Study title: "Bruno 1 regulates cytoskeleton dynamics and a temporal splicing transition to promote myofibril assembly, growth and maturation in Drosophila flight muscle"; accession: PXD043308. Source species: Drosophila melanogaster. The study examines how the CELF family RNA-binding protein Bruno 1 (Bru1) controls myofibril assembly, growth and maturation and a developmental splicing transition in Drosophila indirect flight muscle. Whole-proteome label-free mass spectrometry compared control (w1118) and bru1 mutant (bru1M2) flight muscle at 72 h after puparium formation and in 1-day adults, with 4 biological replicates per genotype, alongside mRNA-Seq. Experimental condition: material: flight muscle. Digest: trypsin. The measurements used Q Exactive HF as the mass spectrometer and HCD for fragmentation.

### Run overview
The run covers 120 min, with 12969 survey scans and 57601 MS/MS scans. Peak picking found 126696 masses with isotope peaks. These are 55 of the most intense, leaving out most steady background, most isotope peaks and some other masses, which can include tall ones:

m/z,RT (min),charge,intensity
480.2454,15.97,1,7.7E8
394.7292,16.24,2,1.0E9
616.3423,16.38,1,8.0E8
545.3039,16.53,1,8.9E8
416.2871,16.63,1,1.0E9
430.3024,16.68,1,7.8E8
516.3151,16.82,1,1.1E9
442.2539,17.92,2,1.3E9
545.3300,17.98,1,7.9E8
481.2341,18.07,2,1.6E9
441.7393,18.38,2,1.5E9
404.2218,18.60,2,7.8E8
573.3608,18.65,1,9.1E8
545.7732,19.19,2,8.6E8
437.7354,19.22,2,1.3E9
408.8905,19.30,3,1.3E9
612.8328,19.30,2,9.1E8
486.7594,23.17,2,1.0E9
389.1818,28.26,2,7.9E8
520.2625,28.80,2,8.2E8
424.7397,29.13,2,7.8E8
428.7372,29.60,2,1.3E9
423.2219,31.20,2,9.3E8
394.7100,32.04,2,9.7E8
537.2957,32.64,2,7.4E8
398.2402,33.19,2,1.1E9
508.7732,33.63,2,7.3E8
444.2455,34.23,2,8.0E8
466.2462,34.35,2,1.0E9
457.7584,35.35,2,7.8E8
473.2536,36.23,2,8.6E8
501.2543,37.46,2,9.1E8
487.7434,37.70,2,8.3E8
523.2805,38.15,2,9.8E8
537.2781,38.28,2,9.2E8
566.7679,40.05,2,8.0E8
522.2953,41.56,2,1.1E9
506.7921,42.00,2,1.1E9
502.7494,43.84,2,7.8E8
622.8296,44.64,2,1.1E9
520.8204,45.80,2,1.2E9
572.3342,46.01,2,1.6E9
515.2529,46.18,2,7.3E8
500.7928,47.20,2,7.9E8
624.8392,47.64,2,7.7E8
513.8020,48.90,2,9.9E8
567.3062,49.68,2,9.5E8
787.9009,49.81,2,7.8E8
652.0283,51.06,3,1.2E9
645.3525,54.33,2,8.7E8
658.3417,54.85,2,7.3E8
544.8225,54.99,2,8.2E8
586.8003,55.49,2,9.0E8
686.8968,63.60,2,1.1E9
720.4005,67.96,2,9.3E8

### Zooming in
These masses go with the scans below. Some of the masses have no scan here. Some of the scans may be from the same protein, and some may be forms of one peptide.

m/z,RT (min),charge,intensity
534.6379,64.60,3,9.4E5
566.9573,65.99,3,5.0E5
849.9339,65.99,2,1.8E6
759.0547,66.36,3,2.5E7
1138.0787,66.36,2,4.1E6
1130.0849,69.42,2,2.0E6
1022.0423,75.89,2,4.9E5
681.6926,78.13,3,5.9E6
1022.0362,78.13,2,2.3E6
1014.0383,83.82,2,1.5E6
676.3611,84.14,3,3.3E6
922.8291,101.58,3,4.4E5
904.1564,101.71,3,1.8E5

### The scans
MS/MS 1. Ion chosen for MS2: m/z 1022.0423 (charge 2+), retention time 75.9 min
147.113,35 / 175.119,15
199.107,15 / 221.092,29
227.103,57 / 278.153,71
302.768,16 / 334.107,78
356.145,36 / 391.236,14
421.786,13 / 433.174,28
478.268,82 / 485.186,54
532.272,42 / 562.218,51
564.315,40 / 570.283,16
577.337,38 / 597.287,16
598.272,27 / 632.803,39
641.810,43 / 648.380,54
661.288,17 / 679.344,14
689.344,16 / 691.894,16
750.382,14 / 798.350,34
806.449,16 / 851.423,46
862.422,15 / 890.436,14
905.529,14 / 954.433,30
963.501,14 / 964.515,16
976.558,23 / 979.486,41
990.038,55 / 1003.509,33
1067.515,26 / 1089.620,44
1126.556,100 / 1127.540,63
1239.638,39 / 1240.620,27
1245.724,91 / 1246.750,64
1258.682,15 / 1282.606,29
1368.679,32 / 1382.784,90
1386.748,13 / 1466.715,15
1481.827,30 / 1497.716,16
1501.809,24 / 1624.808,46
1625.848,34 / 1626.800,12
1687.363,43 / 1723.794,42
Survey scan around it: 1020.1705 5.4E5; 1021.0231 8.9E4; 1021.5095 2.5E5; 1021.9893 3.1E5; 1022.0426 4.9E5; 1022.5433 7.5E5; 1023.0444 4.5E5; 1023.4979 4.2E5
Matched peaks:
| m/z | ion |
|---|---|
| 147.113 | y1 |
| 278.153 | y2 |
| 391.236 | y3 |
| 478.268 | y4 |
| 577.337 | y5 |
| 648.380 | y6 |
| 976.558 | y9 |
| 1089.620 | y10 |
| 1245.724 | y12 |
| 1382.784 | y13 |
| 691.894 | y13++ |
| 964.515 | y18++ |
| 334.107 | b3 |
| 433.174 | b4 |
| 562.218 | b5 |
| 661.288 | b6 |
| 798.350 | b7 |
| 954.433 | b9 |
| 1067.515 | b10 |
| 1282.606 | b12 |
| 641.810 | b12++ |
| 1466.715 | b14 |
| 597.287 | b6-CH4SO |
| 890.436 | b9-CH4SO |
| 632.803 | b12-H2O++ |
| 689.344 | b13-H2O++ |
| 1501.809 | b15-CH4SO |
| 990.038 | parent-CH4SO++ |
Candidate: DAM[+15.9949]VEVHGVLNTIAVSLMK (0.90)

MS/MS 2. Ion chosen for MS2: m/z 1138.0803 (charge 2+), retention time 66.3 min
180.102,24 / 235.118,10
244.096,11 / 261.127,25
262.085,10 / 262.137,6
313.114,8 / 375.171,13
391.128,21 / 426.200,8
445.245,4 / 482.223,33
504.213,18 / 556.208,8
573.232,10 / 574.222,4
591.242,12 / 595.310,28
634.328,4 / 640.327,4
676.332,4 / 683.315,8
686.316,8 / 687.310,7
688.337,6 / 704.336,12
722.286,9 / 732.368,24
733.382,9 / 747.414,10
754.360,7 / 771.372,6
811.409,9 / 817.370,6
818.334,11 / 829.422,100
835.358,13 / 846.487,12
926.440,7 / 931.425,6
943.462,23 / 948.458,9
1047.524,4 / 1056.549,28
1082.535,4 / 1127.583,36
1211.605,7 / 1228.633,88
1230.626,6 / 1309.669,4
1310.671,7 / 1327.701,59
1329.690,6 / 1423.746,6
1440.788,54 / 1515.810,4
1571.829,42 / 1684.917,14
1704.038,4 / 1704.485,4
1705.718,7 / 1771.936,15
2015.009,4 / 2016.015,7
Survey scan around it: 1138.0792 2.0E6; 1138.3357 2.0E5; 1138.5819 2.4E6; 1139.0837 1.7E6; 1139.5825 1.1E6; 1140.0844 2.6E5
Matched peaks:
| m/z | ion |
|---|---|
| 262.137 | y2 |
| 482.223 | y4 |
| 595.310 | y5 |
| 732.368 | y6 |
| 829.422 | y7 |
| 943.462 | y8 |
| 1056.549 | y9 |
| 1127.583 | y10 |
| 1228.633 | y11 |
| 1327.701 | y12 |
| 1440.788 | y13 |
| 1571.829 | y14 |
| 1684.917 | y15 |
| 1771.936 | y16 |
| 2015.009 | y18 |
| 261.127 | b2 |
| 375.171 | b3 |
| 504.213 | b4 |
| 591.242 | b5 |
| 704.336 | b6 |
| 835.358 | b7 |
| 948.458 | b8 |
| 1047.524 | b9 |
| 811.409 | y7-H2O |
| 926.440 | y8-NH3 |
| 1211.605 | y11-NH3 |
| 1310.671 | y12-NH3 |
| 1423.746 | y13-NH3 |
| 573.232 | b5-H2O |
| 574.222 | b5-NH3 |
| 640.327 | b6-CH4SO |
| 686.316 | b6-H2O |
| 687.310 | b6-NH3 |
| 771.372 | b7-CH4SO |
| 817.370 | b7-H2O |
| 818.334 | b7-NH3 |
| 931.425 | b8-NH3 |
| 676.332 | a6 |
| 235.118 | PH internal |
| 262.085 | M[+15.9949]N internal |
| 391.128 | M[+15.9949]NE internal |
| 445.245 | SLML internal |
| 683.315 | PHIGYD internal |
| 2016.015 | y18 isotope |
Candidate: IM[+15.9949]NESLMLVTALNPHIGYDK (0.99)

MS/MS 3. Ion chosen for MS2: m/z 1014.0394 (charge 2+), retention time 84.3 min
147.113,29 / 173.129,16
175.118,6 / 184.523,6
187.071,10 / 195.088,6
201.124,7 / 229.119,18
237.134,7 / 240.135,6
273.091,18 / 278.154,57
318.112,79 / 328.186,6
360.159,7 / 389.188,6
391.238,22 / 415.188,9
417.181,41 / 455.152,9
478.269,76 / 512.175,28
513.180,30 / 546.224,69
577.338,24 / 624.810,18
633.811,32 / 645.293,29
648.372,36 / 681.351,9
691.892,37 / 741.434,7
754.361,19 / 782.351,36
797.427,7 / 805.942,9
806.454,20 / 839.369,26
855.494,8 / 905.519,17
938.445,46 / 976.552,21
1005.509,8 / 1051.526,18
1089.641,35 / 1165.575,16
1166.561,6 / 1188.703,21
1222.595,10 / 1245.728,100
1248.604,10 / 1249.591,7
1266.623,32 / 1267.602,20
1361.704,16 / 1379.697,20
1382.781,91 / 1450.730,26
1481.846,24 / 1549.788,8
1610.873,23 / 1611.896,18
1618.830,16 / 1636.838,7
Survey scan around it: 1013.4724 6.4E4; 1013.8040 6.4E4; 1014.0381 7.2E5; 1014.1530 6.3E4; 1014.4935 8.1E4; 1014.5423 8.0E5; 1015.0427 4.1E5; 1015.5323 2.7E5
Compared with scan 1, this peptide measures about 16.01 Da lighter. Recurring here: scan 1's y4, y5, y6, y9, y10, y12, y13 and y13++. Shifted by that mass: scan 1's b5 to 546.224, b6 to 645.293, b7 to 782.351, b9 to 938.445, b10 to 1051.526.
Matched peaks:
| m/z | ion |
|---|---|
| 147.113 | y1 |
| 278.154 | y2 |
| 391.238 | y3 |
| 478.269 | y4 |
| 577.338 | y5 |
| 648.372 | y6 |
| 976.552 | y9 |
| 1089.641 | y10 |
| 1188.703 | y11 |
| 1245.728 | y12 |
| 1382.781 | y13 |
| 691.892 | y13++ |
| 1481.846 | y14 |
| 741.434 | y14++ |
| 1610.873 | y15 |
| 805.942 | y15++ |
| 855.494 | y16++ |
| 187.071 | b2 |
| 318.112 | b3 |
| 417.181 | b4 |
| 546.224 | b5 |
| 645.293 | b6 |
| 782.351 | b7 |
| 839.369 | b8 |
| 938.445 | b9 |
| 1051.526 | b10 |
| 1165.575 | b11 |
| 1266.623 | b12 |
| 633.811 | b12++ |
| 1379.697 | b13 |
| 1450.730 | b14 |
| 1549.788 | b15 |
| 1636.838 | b16 |
| 797.427 | y15-NH3++ |
| 1248.604 | b12-H2O |
| 1249.591 | b12-NH3 |
| 624.810 | b12-H2O++ |
| 1361.704 | b13-H2O |
| 681.351 | b13-H2O++ |
| 1618.830 | b16-H2O |
| 389.188 | a4 |
| 173.129 | SL-CO internal |
| 195.088 | HG internal |
| 201.124 | SL internal |
| 229.119 | VE internal |
| 237.134 | VH internal |
| 328.186 | VEV internal |
| 360.159 | MVE internal |
Candidate: DAMVEVHGVLNTIAVSLMK (0.99)

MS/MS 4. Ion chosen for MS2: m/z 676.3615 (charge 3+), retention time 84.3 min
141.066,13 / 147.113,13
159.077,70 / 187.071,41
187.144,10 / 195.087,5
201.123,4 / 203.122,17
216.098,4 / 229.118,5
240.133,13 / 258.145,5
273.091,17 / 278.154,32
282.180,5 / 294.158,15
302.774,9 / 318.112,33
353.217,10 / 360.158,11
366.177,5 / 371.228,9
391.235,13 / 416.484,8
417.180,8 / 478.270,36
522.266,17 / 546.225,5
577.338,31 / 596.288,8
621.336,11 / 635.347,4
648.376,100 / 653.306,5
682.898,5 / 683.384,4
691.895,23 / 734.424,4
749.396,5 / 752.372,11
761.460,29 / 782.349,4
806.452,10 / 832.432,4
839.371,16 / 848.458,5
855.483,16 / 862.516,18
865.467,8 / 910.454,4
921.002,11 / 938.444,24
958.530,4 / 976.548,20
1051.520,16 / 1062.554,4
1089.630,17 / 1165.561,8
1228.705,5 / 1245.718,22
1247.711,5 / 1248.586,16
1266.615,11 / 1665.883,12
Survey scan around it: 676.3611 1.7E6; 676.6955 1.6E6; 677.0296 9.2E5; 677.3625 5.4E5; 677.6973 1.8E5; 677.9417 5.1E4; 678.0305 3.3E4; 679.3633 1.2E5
Same neutral mass as scan 3, in a different charge state and at about the same time. Recurring here: scan 3's y4, y5, y6, y9, y10, y12, y13++ and y16++.
Matched peaks:
| m/z | ion |
|---|---|
| 147.113 | y1 |
| 278.154 | y2 |
| 391.235 | y3 |
| 478.270 | y4 |
| 577.338 | y5 |
| 648.376 | y6 |
| 761.460 | y7 |
| 862.516 | y8 |
| 976.548 | y9 |
| 1089.630 | y10 |
| 1245.718 | y12 |
| 691.895 | y13++ |
| 855.483 | y16++ |
| 921.002 | y17++ |
| 187.071 | b2 |
| 318.112 | b3 |
| 417.180 | b4 |
| 546.225 | b5 |
| 782.349 | b7 |
| 839.371 | b8 |
| 938.444 | b9 |
| 1051.520 | b10 |
| 1165.561 | b11 |
| 1266.615 | b12 |
| 958.530 | y9-H2O |
| 1228.705 | y12-NH3 |
| 682.898 | y13-H2O++ |
| 683.384 | y13-NH3++ |
| 159.077 | a2 |
| 195.087 | HG internal |
| 201.123 | SL internal |
| 216.098 | NT internal |
| 229.118 | VE internal |
| 240.133 | AVS-H2O internal |
| 258.145 | AVS internal |
| 294.158 | VHG internal |
| 360.158 | MVE internal |
| 366.177 | EVH internal |
| 371.228 | IAVS internal |
Candidate: DAMVEVHGVLNTIAVSLMK (0.99)

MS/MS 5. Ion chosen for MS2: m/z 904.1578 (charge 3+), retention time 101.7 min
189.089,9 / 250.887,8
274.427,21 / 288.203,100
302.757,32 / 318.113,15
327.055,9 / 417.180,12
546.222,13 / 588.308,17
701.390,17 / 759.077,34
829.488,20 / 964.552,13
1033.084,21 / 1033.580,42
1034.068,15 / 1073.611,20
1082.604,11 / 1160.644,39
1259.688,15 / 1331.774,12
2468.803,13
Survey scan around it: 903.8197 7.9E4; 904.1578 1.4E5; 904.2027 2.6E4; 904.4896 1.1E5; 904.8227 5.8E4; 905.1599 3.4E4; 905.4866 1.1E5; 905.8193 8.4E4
Matched peaks:
| m/z | ion |
|---|---|
| 288.203 | y2 |
| 588.308 | y5 |
| 701.390 | y6 |
| 829.488 | y7 |
| 1073.611 | y9 |
| 1160.644 | y10 |
| 964.552 | y18++ |
| 1033.084 | y19++ |
| 1082.604 | y20++ |
| 318.113 | b3 |
| 417.180 | b4 |
| 546.222 | b5 |
| 1033.580 | y19++ isotope |
Candidate: DAMVEVHGVLNTIAVSLMKIANDIR via the M+1 peak (0.90)

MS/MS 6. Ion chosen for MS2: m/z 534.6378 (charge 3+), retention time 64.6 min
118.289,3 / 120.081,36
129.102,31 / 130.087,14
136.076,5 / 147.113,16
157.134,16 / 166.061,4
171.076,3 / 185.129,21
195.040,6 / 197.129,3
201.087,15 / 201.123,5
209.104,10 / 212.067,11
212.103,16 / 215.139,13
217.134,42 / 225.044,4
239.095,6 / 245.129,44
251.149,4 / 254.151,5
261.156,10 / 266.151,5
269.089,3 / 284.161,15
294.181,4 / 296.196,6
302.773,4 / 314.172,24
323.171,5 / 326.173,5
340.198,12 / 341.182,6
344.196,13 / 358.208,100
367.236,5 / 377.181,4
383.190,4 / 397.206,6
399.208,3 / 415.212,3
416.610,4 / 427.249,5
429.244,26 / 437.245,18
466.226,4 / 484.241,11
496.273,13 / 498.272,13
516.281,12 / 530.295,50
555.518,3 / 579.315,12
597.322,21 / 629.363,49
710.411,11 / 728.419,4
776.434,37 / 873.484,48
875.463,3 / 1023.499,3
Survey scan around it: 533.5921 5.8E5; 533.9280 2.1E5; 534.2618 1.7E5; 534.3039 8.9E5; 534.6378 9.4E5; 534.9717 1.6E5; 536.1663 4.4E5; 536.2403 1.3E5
Matched peaks:
| m/z | ion |
|---|---|
| 147.113 | y1 |
| 261.156 | y2 |
| 358.208 | y3 |
| 429.244 | y4 |
| 530.295 | y5 |
| 629.363 | y6 |
| 776.434 | y7 |
| 873.484 | y8 |
| 437.245 | y8++ |
| 185.129 | b2 |
| 314.172 | b3 |
| 728.419 | b7 |
| 129.102 | y1-H2O |
| 130.087 | y1-NH3 |
| 340.198 | y3-H2O |
| 341.182 | y3-NH3 |
| 579.315 | y11-NH3++ |
| 597.322 | b6-H2O |
| 710.411 | b7-H2O |
| 157.134 | a2 |
| 197.129 | LT-H2O internal |
| 201.087 | AE internal |
| 201.123 | SL internal |
| 212.103 | PN internal |
| 215.139 | LT internal |
| 217.134 | PF-CO internal |
| 245.129 | PF internal |
| 344.196 | PFV internal |
| 516.281 | PFVTA internal |
| 120.081 | Imm-F |
Candidate: IAELTSLPFVTAPNK via the M+1 peak (0.99)

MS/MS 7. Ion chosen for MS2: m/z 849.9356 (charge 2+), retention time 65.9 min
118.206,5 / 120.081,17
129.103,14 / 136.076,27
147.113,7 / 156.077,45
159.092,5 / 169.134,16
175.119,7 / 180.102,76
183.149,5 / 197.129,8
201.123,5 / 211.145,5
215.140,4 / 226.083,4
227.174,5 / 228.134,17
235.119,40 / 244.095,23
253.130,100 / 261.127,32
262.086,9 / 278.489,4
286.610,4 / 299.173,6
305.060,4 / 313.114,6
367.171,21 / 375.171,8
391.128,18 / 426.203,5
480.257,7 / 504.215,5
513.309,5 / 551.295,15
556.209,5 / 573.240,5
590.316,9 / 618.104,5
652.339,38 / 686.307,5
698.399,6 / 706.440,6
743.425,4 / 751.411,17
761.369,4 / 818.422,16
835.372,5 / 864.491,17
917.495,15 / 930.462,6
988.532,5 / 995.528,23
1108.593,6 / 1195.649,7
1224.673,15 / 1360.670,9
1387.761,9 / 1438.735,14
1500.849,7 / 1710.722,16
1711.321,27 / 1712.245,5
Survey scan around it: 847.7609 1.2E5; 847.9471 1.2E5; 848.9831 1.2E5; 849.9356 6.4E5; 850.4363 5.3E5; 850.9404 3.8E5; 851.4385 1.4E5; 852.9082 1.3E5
Relative to scan 2, the neutral mass is about 576.29 Da lighter. Shared peaks include that scan's b2, b3, b4 and b7. Moved by the same mass: that scan's y6 to 156.077 (y1 here), y7 to 253.130 (y2 here), y8 to 367.171 (y3 here), y9 to 480.257 (y4 here), y10 to 551.295 (y5 here).
Matched peaks:
| m/z | ion |
|---|---|
| 156.077 | y1 |
| 253.130 | y2 |
| 367.171 | y3 |
| 480.257 | y4 |
| 551.295 | y5 |
| 652.339 | y6 |
| 751.411 | y7 |
| 864.491 | y8 |
| 995.528 | y9 |
| 1195.649 | y11 |
| 1438.735 | y13 |
| 261.127 | b2 |
| 375.171 | b3 |
| 504.215 | b4 |
| 835.372 | b7 |
| 235.119 | y2-H2O |
| 197.129 | b2-CH4SO |
| 573.240 | b5-H2O |
| 201.123 | SL internal |
| 226.083 | NE-H2O internal |
| 228.134 | LN internal |
| 244.095 | NE internal |
| 262.086 | M[+15.9949]N internal |
| 299.173 | ALN internal |
| 391.128 | M[+15.9949]NE internal |
Candidate: IM[+15.9949]NESLMLVTALNPH (0.99)

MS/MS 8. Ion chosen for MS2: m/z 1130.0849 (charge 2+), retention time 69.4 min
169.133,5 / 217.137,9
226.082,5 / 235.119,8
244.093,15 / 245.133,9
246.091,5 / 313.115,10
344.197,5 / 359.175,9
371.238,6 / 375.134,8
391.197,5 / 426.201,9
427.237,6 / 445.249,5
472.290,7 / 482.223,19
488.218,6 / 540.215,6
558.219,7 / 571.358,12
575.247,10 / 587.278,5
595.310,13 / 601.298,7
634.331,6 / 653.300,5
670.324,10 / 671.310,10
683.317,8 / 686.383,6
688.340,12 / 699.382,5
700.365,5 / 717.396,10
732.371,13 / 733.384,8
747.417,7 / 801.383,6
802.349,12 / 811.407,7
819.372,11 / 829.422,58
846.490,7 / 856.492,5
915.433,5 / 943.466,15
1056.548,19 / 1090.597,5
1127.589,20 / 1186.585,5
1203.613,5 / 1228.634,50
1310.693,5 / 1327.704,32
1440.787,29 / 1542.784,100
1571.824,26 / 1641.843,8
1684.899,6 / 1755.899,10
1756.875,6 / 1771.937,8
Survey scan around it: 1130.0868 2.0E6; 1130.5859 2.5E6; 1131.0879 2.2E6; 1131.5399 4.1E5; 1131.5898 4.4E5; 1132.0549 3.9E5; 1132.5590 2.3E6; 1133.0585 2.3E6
Against scan 2, the neutral mass is about 15.99 Da lighter. The peaks in common include that scan's y9, y10, y11, y12, y13, y14, y15 and y16. Moved by the same mass: scan 2's b2 to 245.133, b3 to 359.175, b4 to 488.218, b5 to 575.247, b6 to 688.340.
Matched peaks:
| m/z | ion |
|---|---|
| 482.223 | y4 |
| 595.310 | y5 |
| 732.371 | y6 |
| 829.422 | y7 |
| 943.466 | y8 |
| 1056.548 | y9 |
| 1127.589 | y10 |
| 1228.634 | y11 |
| 1327.704 | y12 |
| 1440.787 | y13 |
| 1571.824 | y14 |
| 1684.899 | y15 |
| 1771.937 | y16 |
| 245.133 | b2 |
| 359.175 | b3 |
| 488.218 | b4 |
| 575.247 | b5 |
| 688.340 | b6 |
| 819.372 | b7 |
| 1203.613 | b11 |
| 811.407 | y7-H2O |
| 558.219 | b5-NH3 |
| 670.324 | b6-H2O |
| 671.310 | b6-NH3 |
| 802.349 | b7-NH3 |
| 915.433 | b8-NH3 |
| 1186.585 | b11-NH3 |
| 217.137 | a2 |
| 226.082 | NE-H2O internal |
| 235.119 | PH internal |
| 244.093 | NE internal |
| 246.091 | MN internal |
| 375.134 | MNE internal |
| 445.249 | SLML internal |
| 683.317 | PHIGYD internal |
Candidate: IMNESLMLVTALNPHIGYDK (0.99)

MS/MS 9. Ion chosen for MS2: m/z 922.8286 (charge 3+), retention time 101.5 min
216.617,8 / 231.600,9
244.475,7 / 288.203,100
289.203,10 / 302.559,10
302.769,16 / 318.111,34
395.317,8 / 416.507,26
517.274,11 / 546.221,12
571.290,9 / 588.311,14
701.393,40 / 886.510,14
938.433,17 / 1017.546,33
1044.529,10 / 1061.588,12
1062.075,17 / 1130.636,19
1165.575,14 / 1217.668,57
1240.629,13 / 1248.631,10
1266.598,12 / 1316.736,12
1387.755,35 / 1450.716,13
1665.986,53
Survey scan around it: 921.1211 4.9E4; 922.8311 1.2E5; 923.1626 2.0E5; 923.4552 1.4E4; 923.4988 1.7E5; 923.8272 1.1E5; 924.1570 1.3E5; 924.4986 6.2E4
Against scan 3, the neutral mass is about 739.40 Da heavier. Recurring here: scan 3's b3, b5, b9, b11, b12 and b14. Shifted by that mass: scan 3's y1 to 886.510 (y7 here), y2 to 1017.546 (y8 here), y3 to 1130.636 (y9 here), y4 to 1217.668 (y10 here), y5 to 1316.736 (y11 here).
Matched peaks:
| m/z | ion |
|---|---|
| 288.203 | y2 |
| 517.274 | y4 |
| 588.311 | y5 |
| 701.393 | y6 |
| 886.510 | y7 |
| 1017.546 | y8 |
| 1130.636 | y9 |
| 1217.668 | y10 |
| 1316.736 | y11 |
| 1387.755 | y12 |
| 1061.588 | y19++ |
| 318.111 | b3 |
| 546.221 | b5 |
| 938.433 | b9 |
| 1165.575 | b11 |
| 1266.598 | b12 |
| 1450.716 | b14 |
| 571.290 | y5-NH3 |
Candidate: DAMVEVHGVLNTIAVSLMK[+57.0215]IANDIR (0.75); else anything else (0.25)

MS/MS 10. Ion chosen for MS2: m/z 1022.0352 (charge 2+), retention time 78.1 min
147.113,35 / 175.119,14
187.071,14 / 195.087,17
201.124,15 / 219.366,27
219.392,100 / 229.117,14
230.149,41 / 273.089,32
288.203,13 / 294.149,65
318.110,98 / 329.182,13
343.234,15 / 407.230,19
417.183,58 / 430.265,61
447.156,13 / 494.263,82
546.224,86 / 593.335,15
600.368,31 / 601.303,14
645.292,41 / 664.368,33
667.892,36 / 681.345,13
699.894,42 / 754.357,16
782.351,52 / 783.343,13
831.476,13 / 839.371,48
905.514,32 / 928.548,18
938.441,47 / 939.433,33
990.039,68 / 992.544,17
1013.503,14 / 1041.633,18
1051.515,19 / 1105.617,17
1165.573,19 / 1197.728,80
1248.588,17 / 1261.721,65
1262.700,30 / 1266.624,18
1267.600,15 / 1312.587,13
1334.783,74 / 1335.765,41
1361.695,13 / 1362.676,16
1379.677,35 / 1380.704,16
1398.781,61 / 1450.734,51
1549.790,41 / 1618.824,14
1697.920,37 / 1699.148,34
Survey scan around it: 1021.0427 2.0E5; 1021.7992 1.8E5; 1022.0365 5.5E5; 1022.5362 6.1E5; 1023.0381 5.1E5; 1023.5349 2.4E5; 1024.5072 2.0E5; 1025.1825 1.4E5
Relative to scan 3, the neutral mass is about 15.99 Da heavier. Recurring here: scan 3's b9, b10, b11, b12, b13, b14, b15 and y1. Moved by the same mass: that scan's y2 to 294.149, y3 to 407.230, y4 to 494.263, y5 to 593.335, y6 to 664.368.
Matched peaks:
| m/z | ion |
|---|---|
| 147.113 | y1 |
| 294.149 | y2 |
| 407.230 | y3 |
| 494.263 | y4 |
| 593.335 | y5 |
| 664.368 | y6 |
| 992.544 | y9 |
| 1105.617 | y10 |
| 1261.721 | y12 |
| 1398.781 | y13 |
| 699.894 | y13++ |
| 187.071 | b2 |
| 318.110 | b3 |
| 417.183 | b4 |
| 546.224 | b5 |
| 645.292 | b6 |
| 782.351 | b7 |
| 839.371 | b8 |
| 938.441 | b9 |
| 1051.515 | b10 |
| 1165.573 | b11 |
| 1266.624 | b12 |
| 1379.677 | b13 |
| 1450.734 | b14 |
| 1549.790 | b15 |
| 230.149 | y2-CH4SO |
| 343.234 | y3-CH4SO |
| 430.265 | y4-CH4SO |
| 600.368 | y6-CH4SO |
| 928.548 | y9-CH4SO |
| 1041.633 | y10-CH4SO |
| 1197.728 | y12-CH4SO |
| 1334.783 | y13-CH4SO |
| 667.892 | y13-CH4SO++ |
| 1248.588 | b12-H2O |
| 1361.695 | b13-H2O |
| 1362.676 | b13-NH3 |
| 681.345 | b13-H2O++ |
| 1618.824 | b16-H2O |
| 754.357 | a7 |
| 990.039 | parent-CH4SO++ |
| 195.087 | HG internal |
| 201.124 | SL internal |
| 229.117 | VE internal |
| 329.182 | LNT internal |
Candidate: DAMVEVHGVLNTIAVSLM[+15.9949]K (0.99)

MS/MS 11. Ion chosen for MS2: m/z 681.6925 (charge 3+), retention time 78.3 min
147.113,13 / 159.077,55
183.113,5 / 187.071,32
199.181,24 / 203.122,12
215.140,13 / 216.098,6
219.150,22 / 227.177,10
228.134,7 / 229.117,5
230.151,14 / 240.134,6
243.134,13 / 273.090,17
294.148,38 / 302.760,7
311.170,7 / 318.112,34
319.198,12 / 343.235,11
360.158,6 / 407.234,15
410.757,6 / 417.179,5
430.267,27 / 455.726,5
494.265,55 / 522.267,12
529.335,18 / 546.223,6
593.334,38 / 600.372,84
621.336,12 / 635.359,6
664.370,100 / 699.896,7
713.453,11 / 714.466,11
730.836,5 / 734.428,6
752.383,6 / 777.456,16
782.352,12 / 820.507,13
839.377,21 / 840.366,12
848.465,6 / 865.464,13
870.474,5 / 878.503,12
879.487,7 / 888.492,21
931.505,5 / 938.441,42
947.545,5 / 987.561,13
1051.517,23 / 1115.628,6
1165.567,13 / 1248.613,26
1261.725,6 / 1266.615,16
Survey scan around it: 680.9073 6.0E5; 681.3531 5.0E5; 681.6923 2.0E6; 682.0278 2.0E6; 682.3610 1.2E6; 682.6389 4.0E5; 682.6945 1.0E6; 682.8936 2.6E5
Same neutral mass as scan 10, at another charge and at about the same time. Recurring here: that scan's y1, y2, y3, y4, y5, y6, y12 and y13++.
Matched peaks:
| m/z | ion |
|---|---|
| 147.113 | y1 |
| 294.148 | y2 |
| 407.234 | y3 |
| 494.265 | y4 |
| 593.334 | y5 |
| 664.370 | y6 |
| 777.456 | y7 |
| 878.503 | y8 |
| 1261.725 | y12 |
| 699.896 | y13++ |
| 187.071 | b2 |
| 318.112 | b3 |
| 417.179 | b4 |
| 546.223 | b5 |
| 782.352 | b7 |
| 839.377 | b8 |
| 938.441 | b9 |
| 1051.517 | b10 |
| 1165.567 | b11 |
| 1266.615 | b12 |
| 230.151 | y2-CH4SO |
| 343.235 | y3-CH4SO |
| 430.267 | y4-CH4SO |
| 529.335 | y5-CH4SO |
| 600.372 | y6-CH4SO |
| 713.453 | y7-CH4SO |
| 1248.613 | b12-H2O |
| 159.077 | a2 |
| 215.140 | TI internal |
| 216.098 | NT internal |
| 228.134 | LN internal |
| 229.117 | VE internal |
| 360.158 | MVE internal |
Candidate: DAMVEVHGVLNTIAVSLM[+15.9949]K (0.99)

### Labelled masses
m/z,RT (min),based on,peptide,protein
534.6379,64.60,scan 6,IAELTSLPFVTAPNK via the M+1 peak,Fum1
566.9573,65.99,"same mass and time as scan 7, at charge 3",IM[+15.9949]NESLMLVTALNPH,Fum1
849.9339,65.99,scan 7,IM[+15.9949]NESLMLVTALNPH,Fum1
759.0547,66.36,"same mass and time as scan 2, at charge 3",IM[+15.9949]NESLMLVTALNPHIGYDK,Fum1
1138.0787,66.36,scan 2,IM[+15.9949]NESLMLVTALNPHIGYDK,Fum1
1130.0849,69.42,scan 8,IMNESLMLVTALNPHIGYDK,Fum1
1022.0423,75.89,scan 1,DAM[+15.9949]VEVHGVLNTIAVSLMK,Fum1
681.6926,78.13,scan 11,DAMVEVHGVLNTIAVSLM[+15.9949]K,Fum1
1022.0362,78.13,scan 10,DAMVEVHGVLNTIAVSLM[+15.9949]K,Fum1
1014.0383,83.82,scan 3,DAMVEVHGVLNTIAVSLMK,Fum1
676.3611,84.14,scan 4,DAMVEVHGVLNTIAVSLMK,Fum1
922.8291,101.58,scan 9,DAMVEVHGVLNTIAVSLMK[+57.0215]IANDIR (uncertain),"Fum1, if the peptide is right"
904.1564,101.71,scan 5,DAMVEVHGVLNTIAVSLMKIANDIR via the M+1 peak,Fum1

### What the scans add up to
- Scans 1, 2, 3, 4, 5, 6, 7, 8, 10 and 11: 5 peptides of fumarate hydratase (Fum1, Q8SXM1). These scans cover residues 282-296, 304-328 and 433-452 of its 495 residues. Scan 9 may belong here too.